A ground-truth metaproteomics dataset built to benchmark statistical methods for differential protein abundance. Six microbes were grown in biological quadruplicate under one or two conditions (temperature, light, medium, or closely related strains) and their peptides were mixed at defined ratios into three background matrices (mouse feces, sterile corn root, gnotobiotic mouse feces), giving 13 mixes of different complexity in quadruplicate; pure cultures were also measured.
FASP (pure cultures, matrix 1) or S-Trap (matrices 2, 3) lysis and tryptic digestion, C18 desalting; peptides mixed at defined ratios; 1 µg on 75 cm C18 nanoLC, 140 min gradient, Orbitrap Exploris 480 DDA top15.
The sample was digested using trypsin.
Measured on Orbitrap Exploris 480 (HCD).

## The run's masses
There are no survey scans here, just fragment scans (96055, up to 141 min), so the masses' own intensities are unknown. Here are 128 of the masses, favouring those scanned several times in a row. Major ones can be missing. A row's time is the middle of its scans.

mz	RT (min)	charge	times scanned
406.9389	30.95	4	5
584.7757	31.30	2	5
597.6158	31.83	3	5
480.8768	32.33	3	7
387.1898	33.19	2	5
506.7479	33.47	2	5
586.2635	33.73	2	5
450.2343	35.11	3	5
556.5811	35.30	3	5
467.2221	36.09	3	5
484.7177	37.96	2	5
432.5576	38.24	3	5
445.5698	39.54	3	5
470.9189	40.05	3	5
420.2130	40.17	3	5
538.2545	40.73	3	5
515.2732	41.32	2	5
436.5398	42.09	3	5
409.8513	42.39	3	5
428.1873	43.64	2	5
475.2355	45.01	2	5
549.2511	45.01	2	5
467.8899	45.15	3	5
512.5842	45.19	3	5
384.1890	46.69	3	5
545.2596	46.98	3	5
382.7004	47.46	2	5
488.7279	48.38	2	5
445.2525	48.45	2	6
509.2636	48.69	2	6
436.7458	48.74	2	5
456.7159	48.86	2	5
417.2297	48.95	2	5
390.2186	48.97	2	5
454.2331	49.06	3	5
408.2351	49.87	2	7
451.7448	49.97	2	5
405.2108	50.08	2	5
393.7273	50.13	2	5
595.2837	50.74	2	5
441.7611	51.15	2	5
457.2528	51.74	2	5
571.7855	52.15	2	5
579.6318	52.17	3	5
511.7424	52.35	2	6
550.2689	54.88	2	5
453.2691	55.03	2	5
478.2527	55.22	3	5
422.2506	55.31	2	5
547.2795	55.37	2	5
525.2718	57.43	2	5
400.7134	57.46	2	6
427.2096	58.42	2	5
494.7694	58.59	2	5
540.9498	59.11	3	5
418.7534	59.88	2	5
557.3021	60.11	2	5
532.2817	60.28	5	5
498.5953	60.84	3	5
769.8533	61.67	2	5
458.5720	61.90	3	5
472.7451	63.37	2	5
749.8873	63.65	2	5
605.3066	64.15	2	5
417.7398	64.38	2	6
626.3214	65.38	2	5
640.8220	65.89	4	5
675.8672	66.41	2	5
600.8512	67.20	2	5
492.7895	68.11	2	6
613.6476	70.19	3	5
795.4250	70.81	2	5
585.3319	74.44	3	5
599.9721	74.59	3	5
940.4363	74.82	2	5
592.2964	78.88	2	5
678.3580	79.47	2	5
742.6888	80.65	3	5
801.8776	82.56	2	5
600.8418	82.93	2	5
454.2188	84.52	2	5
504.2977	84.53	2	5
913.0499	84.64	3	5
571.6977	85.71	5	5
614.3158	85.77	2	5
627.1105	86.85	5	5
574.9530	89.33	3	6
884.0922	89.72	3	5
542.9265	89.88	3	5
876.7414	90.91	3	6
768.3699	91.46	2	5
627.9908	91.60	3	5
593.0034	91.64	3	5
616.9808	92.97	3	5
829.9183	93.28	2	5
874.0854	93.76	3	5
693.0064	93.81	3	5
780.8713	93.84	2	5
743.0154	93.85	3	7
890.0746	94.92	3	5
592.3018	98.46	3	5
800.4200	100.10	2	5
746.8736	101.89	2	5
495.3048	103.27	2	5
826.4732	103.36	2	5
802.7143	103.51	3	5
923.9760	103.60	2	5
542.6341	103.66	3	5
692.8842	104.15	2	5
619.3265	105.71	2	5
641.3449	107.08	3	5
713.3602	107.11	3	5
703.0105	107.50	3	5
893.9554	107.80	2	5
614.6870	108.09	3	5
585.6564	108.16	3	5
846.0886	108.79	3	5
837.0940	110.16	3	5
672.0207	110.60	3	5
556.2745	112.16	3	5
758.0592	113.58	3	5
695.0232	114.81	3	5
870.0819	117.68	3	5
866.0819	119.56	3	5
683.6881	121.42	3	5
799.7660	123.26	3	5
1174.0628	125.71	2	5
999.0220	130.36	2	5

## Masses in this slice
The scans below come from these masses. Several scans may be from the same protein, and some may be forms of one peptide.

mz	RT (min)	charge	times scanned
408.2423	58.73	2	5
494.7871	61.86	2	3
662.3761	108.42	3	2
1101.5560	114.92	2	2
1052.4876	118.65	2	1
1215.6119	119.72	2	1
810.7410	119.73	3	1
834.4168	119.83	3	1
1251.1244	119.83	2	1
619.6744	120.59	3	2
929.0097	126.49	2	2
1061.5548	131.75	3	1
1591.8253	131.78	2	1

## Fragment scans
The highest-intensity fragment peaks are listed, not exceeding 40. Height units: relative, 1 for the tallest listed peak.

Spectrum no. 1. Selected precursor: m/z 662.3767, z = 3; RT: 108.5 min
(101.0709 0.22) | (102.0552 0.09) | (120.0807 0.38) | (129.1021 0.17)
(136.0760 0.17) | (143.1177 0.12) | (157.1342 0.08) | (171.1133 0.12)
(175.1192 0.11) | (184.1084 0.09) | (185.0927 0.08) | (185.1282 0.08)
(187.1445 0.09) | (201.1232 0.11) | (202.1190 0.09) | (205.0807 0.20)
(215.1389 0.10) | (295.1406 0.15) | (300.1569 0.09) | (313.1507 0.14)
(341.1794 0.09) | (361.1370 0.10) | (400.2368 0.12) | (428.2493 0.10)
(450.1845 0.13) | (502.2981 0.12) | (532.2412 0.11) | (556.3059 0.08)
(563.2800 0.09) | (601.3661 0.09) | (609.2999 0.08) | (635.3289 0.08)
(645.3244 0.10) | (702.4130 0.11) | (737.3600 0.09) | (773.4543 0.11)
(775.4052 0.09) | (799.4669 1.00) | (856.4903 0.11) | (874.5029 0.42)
Top candidate: KVGFLDLTPSQPTVDVLR (very likely, 90%)
Identified fragments: y7 at 799.4669, b8 at 874.5029, F immonium at 120.0807, Q immonium at 101.0709, internal-PSQ-H2O at 295.1406, internal-PSQ at 313.1507, y7^2 at 400.2368, y4 at 502.2981, y1 at 175.1192, internal-TV at 201.1232, b8-H2O at 856.4903, y6 at 702.4130, b7 at 773.4543, internal-LT at 215.1389, y5 at 601.3661, internal-LT-CO at 187.1445, y10^2 at 556.3059, internal-PS at 185.0927

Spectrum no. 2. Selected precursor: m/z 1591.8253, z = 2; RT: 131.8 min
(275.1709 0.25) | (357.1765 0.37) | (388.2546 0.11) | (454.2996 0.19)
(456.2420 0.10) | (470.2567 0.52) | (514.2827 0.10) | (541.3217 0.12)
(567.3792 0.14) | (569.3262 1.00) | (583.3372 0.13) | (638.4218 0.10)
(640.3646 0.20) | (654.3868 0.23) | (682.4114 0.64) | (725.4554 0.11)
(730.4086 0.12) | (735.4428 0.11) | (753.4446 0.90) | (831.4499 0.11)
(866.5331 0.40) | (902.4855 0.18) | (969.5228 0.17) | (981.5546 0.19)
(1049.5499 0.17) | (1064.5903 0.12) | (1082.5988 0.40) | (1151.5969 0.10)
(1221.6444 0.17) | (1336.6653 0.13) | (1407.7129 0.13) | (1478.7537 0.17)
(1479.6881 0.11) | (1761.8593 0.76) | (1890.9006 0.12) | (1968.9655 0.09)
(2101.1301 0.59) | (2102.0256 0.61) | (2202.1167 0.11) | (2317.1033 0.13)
Top candidate: DAGLLVIALDTPLEPADAADATFATDNLLAGK (near certain, 99%)
Identified fragments: b6 at 569.3262, b8 at 753.4446, y18 at 1761.8593, b7 at 682.4114, b5 at 470.2567, b11 at 1082.5988, b9 at 866.5331, b4 at 357.1765, y3 at 275.1709, b10 at 981.5546, y9 at 902.4855, y12 at 1221.6444, y15 at 1478.7537, y10 at 1049.5499, y14 at 1407.7129, y23 at 2317.1033, y13 at 1336.6653, y7 at 730.4086, b11-H2O at 1064.5903, y19 at 1890.9006, y22 at 2202.1167, y4 at 388.2546, a8 at 725.4554, b8-H2O at 735.4428, y8 at 831.4499, internal-DNLL at 456.2420

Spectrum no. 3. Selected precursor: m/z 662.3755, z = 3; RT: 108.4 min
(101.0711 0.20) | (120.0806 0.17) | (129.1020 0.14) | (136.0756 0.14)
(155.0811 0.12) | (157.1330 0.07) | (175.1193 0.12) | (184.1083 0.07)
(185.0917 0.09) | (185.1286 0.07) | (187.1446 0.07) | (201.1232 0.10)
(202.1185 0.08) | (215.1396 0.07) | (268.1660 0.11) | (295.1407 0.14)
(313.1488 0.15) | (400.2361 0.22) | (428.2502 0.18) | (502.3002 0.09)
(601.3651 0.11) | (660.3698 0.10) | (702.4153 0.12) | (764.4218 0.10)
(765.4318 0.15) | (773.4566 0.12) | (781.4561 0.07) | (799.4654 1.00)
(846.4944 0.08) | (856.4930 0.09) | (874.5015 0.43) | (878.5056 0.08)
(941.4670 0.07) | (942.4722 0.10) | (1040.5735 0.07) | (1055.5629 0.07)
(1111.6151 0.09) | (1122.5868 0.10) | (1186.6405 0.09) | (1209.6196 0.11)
Same precursor as scan 1 and at about the same time. Shared peaks include that scan's b7, b8, y1, y4, y5, y6, y7 and y7^2.
Top candidate: KVGFLDLTPSQPTVDVLR (very likely, 90%)
Identified fragments: y7 at 799.4654, b8 at 874.5015, y7^2 at 400.2361, Q immonium at 101.0711, F immonium at 120.0806, internal-PSQ at 313.1488, internal-PSQ-H2O at 295.1407, y1 at 175.1193, y6 at 702.4153, b7 at 773.4566, y5 at 601.3651, b3-NH3 at 268.1660, internal-TV at 201.1232, b6 at 660.3698, internal-PS at 185.0917, y10 at 1111.6151, y4 at 502.3002, b8-H2O at 856.4930, b11 at 1186.6405, y7-H2O at 781.4561, b10-H2O at 1040.5735, internal-LT-CO at 187.1446, internal-LT at 215.1396

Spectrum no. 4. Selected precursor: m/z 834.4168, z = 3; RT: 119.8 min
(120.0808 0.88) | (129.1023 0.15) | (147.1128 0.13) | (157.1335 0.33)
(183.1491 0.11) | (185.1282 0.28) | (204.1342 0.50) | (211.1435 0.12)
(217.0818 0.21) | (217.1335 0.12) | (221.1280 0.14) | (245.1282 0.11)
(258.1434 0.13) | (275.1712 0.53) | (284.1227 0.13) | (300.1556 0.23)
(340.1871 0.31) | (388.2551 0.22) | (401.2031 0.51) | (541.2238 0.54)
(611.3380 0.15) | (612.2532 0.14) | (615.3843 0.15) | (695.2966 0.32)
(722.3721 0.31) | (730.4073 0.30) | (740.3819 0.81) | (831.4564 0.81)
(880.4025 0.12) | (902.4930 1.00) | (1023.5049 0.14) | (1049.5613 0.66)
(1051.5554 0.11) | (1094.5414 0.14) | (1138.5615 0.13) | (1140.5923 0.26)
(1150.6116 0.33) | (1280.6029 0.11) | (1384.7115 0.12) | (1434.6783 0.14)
Relative to scan 2, this peptide measures about 681.41 Da lighter. Recurring here: scan 2's y3, y4, y7, y8, y9 and y10. Shifted by that mass: that scan's b9 to 185.1282 (b2 here), b10 to 300.1556 (b3 here).
Top candidate: ALDTPLEPADAADATFATDNLLAGK (near certain, 99%)
Identified fragments: y9 at 902.4930, F immonium at 120.0808, y8 at 831.4564, b7 at 740.3819, y10 at 1049.5613, internal-PADAAD at 541.2238, y3 at 275.1712, b4 at 401.2031, y2 at 204.1342, a2 at 157.1335, y11 at 1150.6116, internal-PLE at 340.1871, b7-H2O at 722.3721, y7 at 730.4073, b2 at 185.1282, b3 at 300.1556, y4 at 388.2551, internal-DT at 217.0818, y1-H2O at 129.1023, y6 at 615.3843, b6 at 611.3380, b11 at 1094.5414, b10 at 1023.5049, b15-H2O at 1434.6783, y1 at 147.1128, y3-NH3 at 258.1434, internal-PAD at 284.1227, internal-PL at 211.1435, b13 at 1280.6029, internal-PL-CO at 183.1491

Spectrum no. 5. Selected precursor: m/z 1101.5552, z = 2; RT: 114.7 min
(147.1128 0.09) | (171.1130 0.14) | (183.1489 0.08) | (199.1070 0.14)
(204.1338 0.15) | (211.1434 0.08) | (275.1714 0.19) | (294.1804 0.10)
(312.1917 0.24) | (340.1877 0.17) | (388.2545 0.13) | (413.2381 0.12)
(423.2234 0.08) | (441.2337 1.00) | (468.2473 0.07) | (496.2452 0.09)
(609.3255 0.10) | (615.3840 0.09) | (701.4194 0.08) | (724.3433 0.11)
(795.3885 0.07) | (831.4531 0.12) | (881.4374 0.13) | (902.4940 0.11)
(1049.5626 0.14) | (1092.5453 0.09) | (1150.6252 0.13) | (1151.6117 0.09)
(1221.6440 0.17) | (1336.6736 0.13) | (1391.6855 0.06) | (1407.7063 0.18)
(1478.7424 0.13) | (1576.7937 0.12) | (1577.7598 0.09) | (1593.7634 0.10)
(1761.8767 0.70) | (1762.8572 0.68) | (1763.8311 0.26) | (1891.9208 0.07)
Against scan 4, the neutral mass is about 299.13 Da lighter. The peaks in common include that scan's y2, y3, y4, y6, y8, y9, y10 and y11.
Top candidate: TPLEPADAADATFATDNLLAGK (near certain, 99%)
Identified fragments: b4 at 441.2337, y18 at 1761.8767, b3 at 312.1917, y3 at 275.1714, y14 at 1407.7063, y12 at 1221.6440, internal-PLE at 340.1877, y2 at 204.1338, a2 at 171.1130, y10 at 1049.5626, b2 at 199.1070, y13 at 1336.6736, y18^2 at 881.4374, y15 at 1478.7424, y4 at 388.2545, y11 at 1150.6252, a4 at 413.2381, y8 at 831.4531, b7 at 724.3433, y9 at 902.4940, y16 at 1593.7634, b6 at 609.3255, b3-H2O at 294.1804, y1 at 147.1128, precursor-H2O^2 at 1092.5453, y6 at 615.3840, b4-H2O at 423.2234, internal-PL-CO at 183.1489, internal-PL at 211.1434, b8 at 795.3885

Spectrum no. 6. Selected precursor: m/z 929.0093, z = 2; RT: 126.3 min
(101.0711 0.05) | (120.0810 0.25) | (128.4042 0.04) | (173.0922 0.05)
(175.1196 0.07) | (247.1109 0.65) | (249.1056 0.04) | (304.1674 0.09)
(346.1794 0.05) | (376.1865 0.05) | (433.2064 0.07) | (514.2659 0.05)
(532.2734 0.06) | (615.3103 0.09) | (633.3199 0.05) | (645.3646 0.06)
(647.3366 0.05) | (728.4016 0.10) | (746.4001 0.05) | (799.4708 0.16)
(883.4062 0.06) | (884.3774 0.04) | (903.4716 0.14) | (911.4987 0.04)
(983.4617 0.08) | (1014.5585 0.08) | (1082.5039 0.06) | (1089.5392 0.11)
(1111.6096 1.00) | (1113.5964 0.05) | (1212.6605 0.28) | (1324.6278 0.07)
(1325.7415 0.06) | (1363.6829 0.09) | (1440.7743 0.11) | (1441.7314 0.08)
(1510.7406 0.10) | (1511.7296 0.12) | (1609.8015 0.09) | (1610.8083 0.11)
Compared with scan 3, the neutral mass is about 128.10 Da lighter. Shared peaks include scan 3's y1, y7 and y10. Moved by the same mass: that scan's b6 to 532.2734 (b5 here), b7 to 645.3646 (b6 here), b8 to 746.4001 (b7 here).
Top candidate: VGFLDLTPSQPTVDVLR (near certain, 99%)
Identified fragments: y10 at 1111.6096, y11 at 1212.6605, F immonium at 120.0810, y7 at 799.4708, y13 at 1440.7743, b7-H2O at 728.4016, b3 at 304.1674, y9 at 1014.5585, internal-GFLD at 433.2064, y1 at 175.1196, b6 at 645.3646, y12 at 1325.7415, b5 at 532.2734, internal-FLD at 376.1865, Q immonium at 101.0711, b7 at 746.4001, b5-H2O at 514.2659

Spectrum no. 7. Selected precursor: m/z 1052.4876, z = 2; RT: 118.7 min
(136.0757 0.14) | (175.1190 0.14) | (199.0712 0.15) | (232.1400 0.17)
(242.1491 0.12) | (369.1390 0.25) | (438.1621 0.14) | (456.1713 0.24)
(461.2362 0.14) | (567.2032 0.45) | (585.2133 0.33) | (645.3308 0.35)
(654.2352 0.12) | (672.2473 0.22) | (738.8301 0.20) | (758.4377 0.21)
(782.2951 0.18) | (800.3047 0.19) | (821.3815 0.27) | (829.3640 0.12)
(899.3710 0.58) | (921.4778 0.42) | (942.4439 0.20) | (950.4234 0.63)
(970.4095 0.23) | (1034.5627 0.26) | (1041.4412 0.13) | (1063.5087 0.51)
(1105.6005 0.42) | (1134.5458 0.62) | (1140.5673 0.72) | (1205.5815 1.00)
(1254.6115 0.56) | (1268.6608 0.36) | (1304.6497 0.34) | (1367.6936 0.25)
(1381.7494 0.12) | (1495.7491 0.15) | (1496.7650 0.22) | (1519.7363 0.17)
Top candidate: VD[-18.0106]GDSESQVAAIESC[+57.0215]IADGAK (toss-up, 40%) or VDGD[-18.0106]SESQVAAIESC[+57.0215]IADGAK (toss-up, 40%)
Identified fragments, taking the likeliest candidate: y12 at 1205.5815, y9 at 950.4234, y11 at 1134.5458, b9 at 899.3710, y10 at 1063.5087, b6-H2O at 567.2032, y13 at 1304.6497, b6 at 585.2133, y8 at 821.3815, b4 at 369.1390, b5 at 456.1713, b10 at 970.4095, b7 at 672.2473, b8 at 800.3047, b8-H2O at 782.2951, y15 at 1519.7363, y5 at 461.2362, b5-H2O at 438.1621, b11 at 1041.4412, b7-H2O at 654.2352, internal-VAA at 242.1491

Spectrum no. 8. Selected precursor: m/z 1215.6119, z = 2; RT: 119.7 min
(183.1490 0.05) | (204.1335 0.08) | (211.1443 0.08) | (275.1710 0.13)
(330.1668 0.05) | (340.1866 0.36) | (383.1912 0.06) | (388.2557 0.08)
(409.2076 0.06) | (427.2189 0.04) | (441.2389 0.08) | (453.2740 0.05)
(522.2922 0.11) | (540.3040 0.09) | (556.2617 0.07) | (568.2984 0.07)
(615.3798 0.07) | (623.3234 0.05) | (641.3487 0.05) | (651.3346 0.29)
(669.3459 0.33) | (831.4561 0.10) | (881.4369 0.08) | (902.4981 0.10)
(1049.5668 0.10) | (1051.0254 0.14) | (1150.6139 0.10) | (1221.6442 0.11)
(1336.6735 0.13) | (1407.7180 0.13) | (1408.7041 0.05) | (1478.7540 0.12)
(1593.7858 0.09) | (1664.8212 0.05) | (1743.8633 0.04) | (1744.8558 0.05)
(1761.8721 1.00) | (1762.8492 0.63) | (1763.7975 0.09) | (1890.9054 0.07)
Against scan 4, this peptide measures about 71.02 Da lighter. Shared peaks include that scan's y2, y3, y4, y6, y8, y9, y10 and y11.
Top candidate: LDTPLEPADAADATFATDNLLAGK (near certain, 99%)
Identified fragments: y18 at 1761.8721, internal-PLE at 340.1866, b6 at 669.3459, b6-H2O at 651.3346, y21^2 at 1051.0254, y14 at 1407.7180, y13 at 1336.6735, y3 at 275.1710, y15 at 1478.7540, b5-H2O at 522.2922, y12 at 1221.6442, y10 at 1049.5668, y11 at 1150.6139, y9 at 902.4981, y8 at 831.4561, b5 at 540.3040, y16 at 1593.7858, internal-PL at 211.1443, y18^2 at 881.4369, y2 at 204.1335, y4 at 388.2557, y6 at 615.3798, y19 at 1890.9054, b4-H2O at 409.2076, internal-PL-CO at 183.1490, y18-NH3 at 1744.8558, b3 at 330.1668, a6 at 641.3487, y17 at 1664.8212, y18-H2O at 1743.8633, b4 at 427.2189

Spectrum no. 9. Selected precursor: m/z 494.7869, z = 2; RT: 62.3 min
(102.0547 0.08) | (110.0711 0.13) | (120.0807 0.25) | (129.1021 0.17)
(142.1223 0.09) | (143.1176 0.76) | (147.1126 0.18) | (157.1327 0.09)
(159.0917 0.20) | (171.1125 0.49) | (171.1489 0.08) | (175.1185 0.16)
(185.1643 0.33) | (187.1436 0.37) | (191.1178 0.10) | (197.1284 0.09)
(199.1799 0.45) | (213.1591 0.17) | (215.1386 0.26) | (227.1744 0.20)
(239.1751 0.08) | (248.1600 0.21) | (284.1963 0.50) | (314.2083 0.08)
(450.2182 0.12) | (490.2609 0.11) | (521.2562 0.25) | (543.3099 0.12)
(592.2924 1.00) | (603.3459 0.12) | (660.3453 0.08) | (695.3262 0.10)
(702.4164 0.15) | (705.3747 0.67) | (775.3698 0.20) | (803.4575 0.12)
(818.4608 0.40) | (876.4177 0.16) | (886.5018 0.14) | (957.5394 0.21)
Top candidate: GILIAASDTK (near certain, 99%)
Identified fragments: y6 at 592.2924, a2 at 143.1176, y7 at 705.3747, b3 at 284.1963, b2 at 171.1125, internal-IL-CO at 199.1799, y8 at 818.4608, y5 at 521.2562, y2 at 248.1600, internal-IL at 227.1744, y1 at 147.1126, y1-H2O at 129.1021, y4 at 450.2182

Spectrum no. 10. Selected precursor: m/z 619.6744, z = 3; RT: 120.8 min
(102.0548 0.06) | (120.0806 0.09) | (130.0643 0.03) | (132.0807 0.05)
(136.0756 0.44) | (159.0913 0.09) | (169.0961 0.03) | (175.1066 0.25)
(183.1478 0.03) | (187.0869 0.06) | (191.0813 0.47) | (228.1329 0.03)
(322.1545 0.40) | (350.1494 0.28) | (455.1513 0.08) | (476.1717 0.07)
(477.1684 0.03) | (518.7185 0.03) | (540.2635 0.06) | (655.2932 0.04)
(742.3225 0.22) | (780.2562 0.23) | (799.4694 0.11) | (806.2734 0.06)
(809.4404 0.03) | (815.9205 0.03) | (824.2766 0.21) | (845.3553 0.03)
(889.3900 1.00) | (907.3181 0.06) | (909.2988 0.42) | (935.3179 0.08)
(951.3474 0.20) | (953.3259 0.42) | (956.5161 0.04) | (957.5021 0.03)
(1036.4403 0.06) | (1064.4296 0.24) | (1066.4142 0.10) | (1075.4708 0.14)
Top candidate: VGFLDLTPSQPTVDVLR (toss-up, 60%)
Identified fragments: y7 at 799.4694, F immonium at 120.0806

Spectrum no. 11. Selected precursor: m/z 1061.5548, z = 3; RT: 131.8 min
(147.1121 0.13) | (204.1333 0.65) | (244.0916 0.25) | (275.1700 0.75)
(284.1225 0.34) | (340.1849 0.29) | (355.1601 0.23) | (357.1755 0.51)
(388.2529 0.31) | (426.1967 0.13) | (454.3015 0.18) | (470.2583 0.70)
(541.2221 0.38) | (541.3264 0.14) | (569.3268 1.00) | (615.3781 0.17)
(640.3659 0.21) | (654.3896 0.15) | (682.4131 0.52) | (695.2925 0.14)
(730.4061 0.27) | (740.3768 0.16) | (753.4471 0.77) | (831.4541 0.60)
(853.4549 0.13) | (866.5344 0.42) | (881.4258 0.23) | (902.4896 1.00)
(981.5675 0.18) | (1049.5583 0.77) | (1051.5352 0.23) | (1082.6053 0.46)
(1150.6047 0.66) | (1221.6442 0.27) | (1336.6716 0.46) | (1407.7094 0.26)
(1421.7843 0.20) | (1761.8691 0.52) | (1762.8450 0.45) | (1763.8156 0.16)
Same neutral mass as scan 2, in a different charge state and at about the same time. Shared peaks include scan 2's y7, y8, y9, y10, y12, y13, y14 and y18.
Top candidate: DAGLLVIALDTPLEPADAADATFATDNLLAGK (near certain, 99%)
Identified fragments: y9 at 902.4896, b6 at 569.3268, y10 at 1049.5583, b8 at 753.4471, y3 at 275.1700, b5 at 470.2583, y11 at 1150.6047, y2 at 204.1333, y8 at 831.4541, y18 at 1761.8691, b7 at 682.4131, b4 at 357.1755, y13 at 1336.6716, b11 at 1082.6053, b9 at 866.5344, internal-PADAAD at 541.2221, internal-PAD at 284.1225, y4 at 388.2529, internal-PLE at 340.1849, y12 at 1221.6442, y7 at 730.4061, y14 at 1407.7094, b3 at 244.0916, y18^2 at 881.4258, internal-PADA at 355.1601, b14 at 1421.7843, y6 at 615.3781, internal-PADAA at 426.1967, y1 at 147.1121

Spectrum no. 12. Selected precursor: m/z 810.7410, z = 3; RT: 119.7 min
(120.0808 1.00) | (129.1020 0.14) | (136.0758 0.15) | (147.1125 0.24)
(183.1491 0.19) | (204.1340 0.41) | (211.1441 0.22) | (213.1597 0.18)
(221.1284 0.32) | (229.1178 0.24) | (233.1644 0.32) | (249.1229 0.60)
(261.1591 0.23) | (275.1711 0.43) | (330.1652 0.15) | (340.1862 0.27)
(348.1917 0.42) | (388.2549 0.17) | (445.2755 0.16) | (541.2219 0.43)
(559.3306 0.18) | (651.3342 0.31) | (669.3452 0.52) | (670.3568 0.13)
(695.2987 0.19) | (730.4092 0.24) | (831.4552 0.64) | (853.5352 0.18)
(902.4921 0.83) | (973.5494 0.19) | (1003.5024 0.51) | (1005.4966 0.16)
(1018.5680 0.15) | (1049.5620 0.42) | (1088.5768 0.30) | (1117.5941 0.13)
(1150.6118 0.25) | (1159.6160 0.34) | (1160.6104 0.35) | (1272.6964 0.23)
The same neutral mass as scan 8, at another charge and at about the same time. Recurring here: scan 8's b6, y2, y3, y4, y8, y9, y10 and y11.
Top candidate: LDTPLEPADAADATFATDNLLAGK (near certain, 99%)
Identified fragments: F immonium at 120.0808, y9 at 902.4921, y8 at 831.4552, internal-TF at 249.1229, b6 at 669.3452, internal-PADAAD at 541.2219, y3 at 275.1711, y10 at 1049.5620, y2 at 204.1340, internal-TF-CO at 221.1284, b6-H2O at 651.3342, internal-PLE at 340.1862, y11 at 1150.6118, y1 at 147.1125, b2 at 229.1178, y7 at 730.4092, internal-PL at 211.1441, internal-PL-CO at 183.1491, y4 at 388.2549, b10-H2O at 1005.4966, b3 at 330.1652, y1-H2O at 129.1020

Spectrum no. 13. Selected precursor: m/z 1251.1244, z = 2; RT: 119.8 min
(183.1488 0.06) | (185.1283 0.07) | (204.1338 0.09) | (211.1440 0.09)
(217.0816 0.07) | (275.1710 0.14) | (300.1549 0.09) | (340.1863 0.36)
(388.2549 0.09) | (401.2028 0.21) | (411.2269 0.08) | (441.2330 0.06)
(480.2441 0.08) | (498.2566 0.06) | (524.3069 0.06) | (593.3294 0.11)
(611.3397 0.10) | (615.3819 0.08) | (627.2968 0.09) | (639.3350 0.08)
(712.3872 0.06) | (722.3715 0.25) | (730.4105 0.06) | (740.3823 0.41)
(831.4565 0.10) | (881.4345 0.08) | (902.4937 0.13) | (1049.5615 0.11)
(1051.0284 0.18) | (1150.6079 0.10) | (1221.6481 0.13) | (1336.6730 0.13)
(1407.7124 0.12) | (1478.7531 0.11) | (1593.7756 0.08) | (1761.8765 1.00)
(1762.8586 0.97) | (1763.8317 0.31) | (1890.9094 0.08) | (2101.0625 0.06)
The same neutral mass as scan 4, in a different charge state and at about the same time. Shared peaks include scan 4's y3, y4, y6, y7, y8, y9, y10 and y11.
Top candidate: ALDTPLEPADAADATFATDNLLAGK (near certain, 99%)
Identified fragments: y18 at 1761.8765, b7 at 740.3823, internal-PLE at 340.1863, b7-H2O at 722.3715, b4 at 401.2028, y21^2 at 1051.0284, y3 at 275.1710, y13 at 1336.6730, y12 at 1221.6481, y9 at 902.4937, y14 at 1407.7124, y15 at 1478.7531, y10 at 1049.5615, b6-H2O at 593.3294, y11 at 1150.6079, y8 at 831.4565, b6 at 611.3397, y4 at 388.2549, internal-PL at 211.1440, b3 at 300.1549, y2 at 204.1338, y19 at 1890.9094, y18^2 at 881.4345, internal-LEPA at 411.2269, y16 at 1593.7756, b5-H2O at 480.2441, y6 at 615.3819, internal-DT at 217.0816, b2 at 185.1283, b5 at 498.2566, a7 at 712.3872, y7 at 730.4105, internal-TPLE at 441.2330, internal-PL-CO at 183.1488

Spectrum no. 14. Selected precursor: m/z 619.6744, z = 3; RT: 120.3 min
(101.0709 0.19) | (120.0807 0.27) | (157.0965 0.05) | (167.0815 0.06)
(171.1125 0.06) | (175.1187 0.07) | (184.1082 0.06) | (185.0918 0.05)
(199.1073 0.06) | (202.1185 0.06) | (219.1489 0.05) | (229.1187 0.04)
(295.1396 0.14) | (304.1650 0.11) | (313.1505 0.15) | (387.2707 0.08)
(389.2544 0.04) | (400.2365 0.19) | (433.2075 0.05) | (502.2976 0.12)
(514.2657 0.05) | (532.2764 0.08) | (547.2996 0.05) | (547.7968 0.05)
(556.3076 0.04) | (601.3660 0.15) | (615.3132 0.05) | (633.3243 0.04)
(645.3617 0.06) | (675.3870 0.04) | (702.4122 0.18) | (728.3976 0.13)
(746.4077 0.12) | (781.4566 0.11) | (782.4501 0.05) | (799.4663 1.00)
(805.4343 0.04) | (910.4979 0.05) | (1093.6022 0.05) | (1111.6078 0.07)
The same neutral mass as scan 6, in a different charge state, but 6 min earlier. Recurring here: scan 6's b3, b5, b6, b7, y1, y7 and y10.
Top candidate: VGFLDLTPSQPTVDVLR (near certain, 99%)
Identified fragments: y7 at 799.4663, F immonium at 120.0807, y7^2 at 400.2365, Q immonium at 101.0709, y6 at 702.4122, y5 at 601.3660, internal-PSQ at 313.1505, internal-PSQ-H2O at 295.1396, b7-H2O at 728.3976, y4 at 502.2976, b7 at 746.4077, b3 at 304.1650, y7-H2O at 781.4566, y3 at 387.2707, b5 at 532.2764, y1 at 175.1187, y10 at 1111.6078, internal-TP at 199.1073, internal-PS-H2O at 167.0815, internal-TP-CO at 171.1125, b6 at 645.3617, b2 at 157.0965, internal-PS at 185.0918, y8-NH3 at 910.4979, y10-H2O at 1093.6022, internal-GFLD at 433.2075, y10-NH3^2 at 547.7968, y10-H2O^2 at 547.2996, b5-H2O at 514.2657, internal-LD at 229.1187, y10^2 at 556.3076

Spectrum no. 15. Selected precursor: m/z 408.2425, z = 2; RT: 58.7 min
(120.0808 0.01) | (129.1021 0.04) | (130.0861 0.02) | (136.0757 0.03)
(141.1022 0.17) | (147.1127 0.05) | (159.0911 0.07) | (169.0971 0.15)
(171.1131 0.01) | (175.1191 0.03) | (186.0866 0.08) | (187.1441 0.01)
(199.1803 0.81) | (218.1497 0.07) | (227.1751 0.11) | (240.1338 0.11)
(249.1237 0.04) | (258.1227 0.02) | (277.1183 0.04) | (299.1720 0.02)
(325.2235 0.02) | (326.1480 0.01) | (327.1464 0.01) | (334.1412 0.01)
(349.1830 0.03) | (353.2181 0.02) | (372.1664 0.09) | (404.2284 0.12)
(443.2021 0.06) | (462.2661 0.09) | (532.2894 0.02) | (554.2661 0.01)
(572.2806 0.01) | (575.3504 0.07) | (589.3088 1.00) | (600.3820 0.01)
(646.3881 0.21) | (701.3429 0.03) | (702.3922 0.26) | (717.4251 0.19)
Top candidate: LIGQWAK (near certain, 99%)
Identified fragments: y5 at 589.3088, a2 at 199.1803, y6 at 702.3922, y3 at 404.2284, b2 at 227.1751, internal-GQW at 372.1664, internal-GQ at 186.0866, W immonium at 159.0911, y2 at 218.1497, internal-GQWA at 443.2021, y1 at 147.1127, y1-H2O at 129.1021, y4 at 532.2894, y1-NH3 at 130.0861, internal-IGQ at 299.1720, internal-WA at 258.1227, internal-IG at 171.1131, y5-NH3 at 572.2806

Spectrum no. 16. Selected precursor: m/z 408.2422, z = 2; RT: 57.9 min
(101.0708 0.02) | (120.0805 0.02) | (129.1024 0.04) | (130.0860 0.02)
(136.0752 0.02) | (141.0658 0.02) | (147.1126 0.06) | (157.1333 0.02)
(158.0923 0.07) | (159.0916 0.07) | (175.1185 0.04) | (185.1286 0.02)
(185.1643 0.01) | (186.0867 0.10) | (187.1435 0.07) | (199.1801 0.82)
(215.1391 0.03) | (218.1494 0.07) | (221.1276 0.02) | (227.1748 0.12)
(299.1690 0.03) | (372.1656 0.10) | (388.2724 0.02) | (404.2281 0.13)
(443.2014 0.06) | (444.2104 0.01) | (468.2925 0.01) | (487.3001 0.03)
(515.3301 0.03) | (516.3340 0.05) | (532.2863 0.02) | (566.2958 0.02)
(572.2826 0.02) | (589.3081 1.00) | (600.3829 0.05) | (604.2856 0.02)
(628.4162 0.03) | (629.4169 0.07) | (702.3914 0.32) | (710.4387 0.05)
The same precursor as scan 15. The peaks in common include scan 15's b2, y1, y2, y3, y4, y5 and y6.
Top candidate: LIGQWAK (near certain, 99%)
Identified fragments: y5 at 589.3081, a2 at 199.1801, y6 at 702.3914, y3 at 404.2281, b2 at 227.1748, internal-GQ at 186.0867, internal-GQW at 372.1656, y2 at 218.1494, W immonium at 159.0916, internal-GQ-CO at 158.0923, internal-GQWA at 443.2014, y1 at 147.1126, y1-H2O at 129.1024, internal-IGQ at 299.1690, y4 at 532.2863, y5-NH3 at 572.2826, y1-NH3 at 130.0860, Q immonium at 101.0708

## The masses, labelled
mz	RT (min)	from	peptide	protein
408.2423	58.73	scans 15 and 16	LIGQWAK	Solute-binding component of ABC transporter (Q1MM20)
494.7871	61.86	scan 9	GILIAASDTK	Solute-binding component of ABC transporter (Q1MM20)
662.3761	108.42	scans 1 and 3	KVGFLDLTPSQPTVDVLR	Solute-binding component of ABC transporter (Q1MM20)
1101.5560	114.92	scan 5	TPLEPADAADATFATDNLLAGK	Solute-binding component of ABC transporter (Q1MM20)
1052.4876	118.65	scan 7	VD[-18.0106]GDSESQVAAIESC[+57.0215]IADGAK (site uncertain)	Solute-binding component of ABC transporter (Q1MM20)
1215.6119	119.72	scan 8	LDTPLEPADAADATFATDNLLAGK	Solute-binding component of ABC transporter (Q1MM20)
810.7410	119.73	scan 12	LDTPLEPADAADATFATDNLLAGK	Solute-binding component of ABC transporter (Q1MM20)
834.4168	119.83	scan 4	ALDTPLEPADAADATFATDNLLAGK	Solute-binding component of ABC transporter (Q1MM20)
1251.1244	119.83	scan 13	ALDTPLEPADAADATFATDNLLAGK	Solute-binding component of ABC transporter (Q1MM20)
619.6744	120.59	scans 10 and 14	VGFLDLTPSQPTVDVLR	Solute-binding component of ABC transporter (Q1MM20)
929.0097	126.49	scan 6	VGFLDLTPSQPTVDVLR	Solute-binding component of ABC transporter (Q1MM20)
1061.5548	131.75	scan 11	DAGLLVIALDTPLEPADAADATFATDNLLAGK	Solute-binding component of ABC transporter (Q1MM20)
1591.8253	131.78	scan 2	DAGLLVIALDTPLEPADAADATFATDNLLAGK	Solute-binding component of ABC transporter (Q1MM20)

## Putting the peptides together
- Scans 1, 2, 3, 4, 5, 6, 7, 8, 9, 11, 12, 13, 14, 15 and 16: 9 peptides of Solute-binding component of ABC transporter (RL0489, Q1MM20, Rhizobium johnstonii). These scans cover residues 65-95, 106-144 and 155-172 of its 339 residues. Scan 10 may belong here too.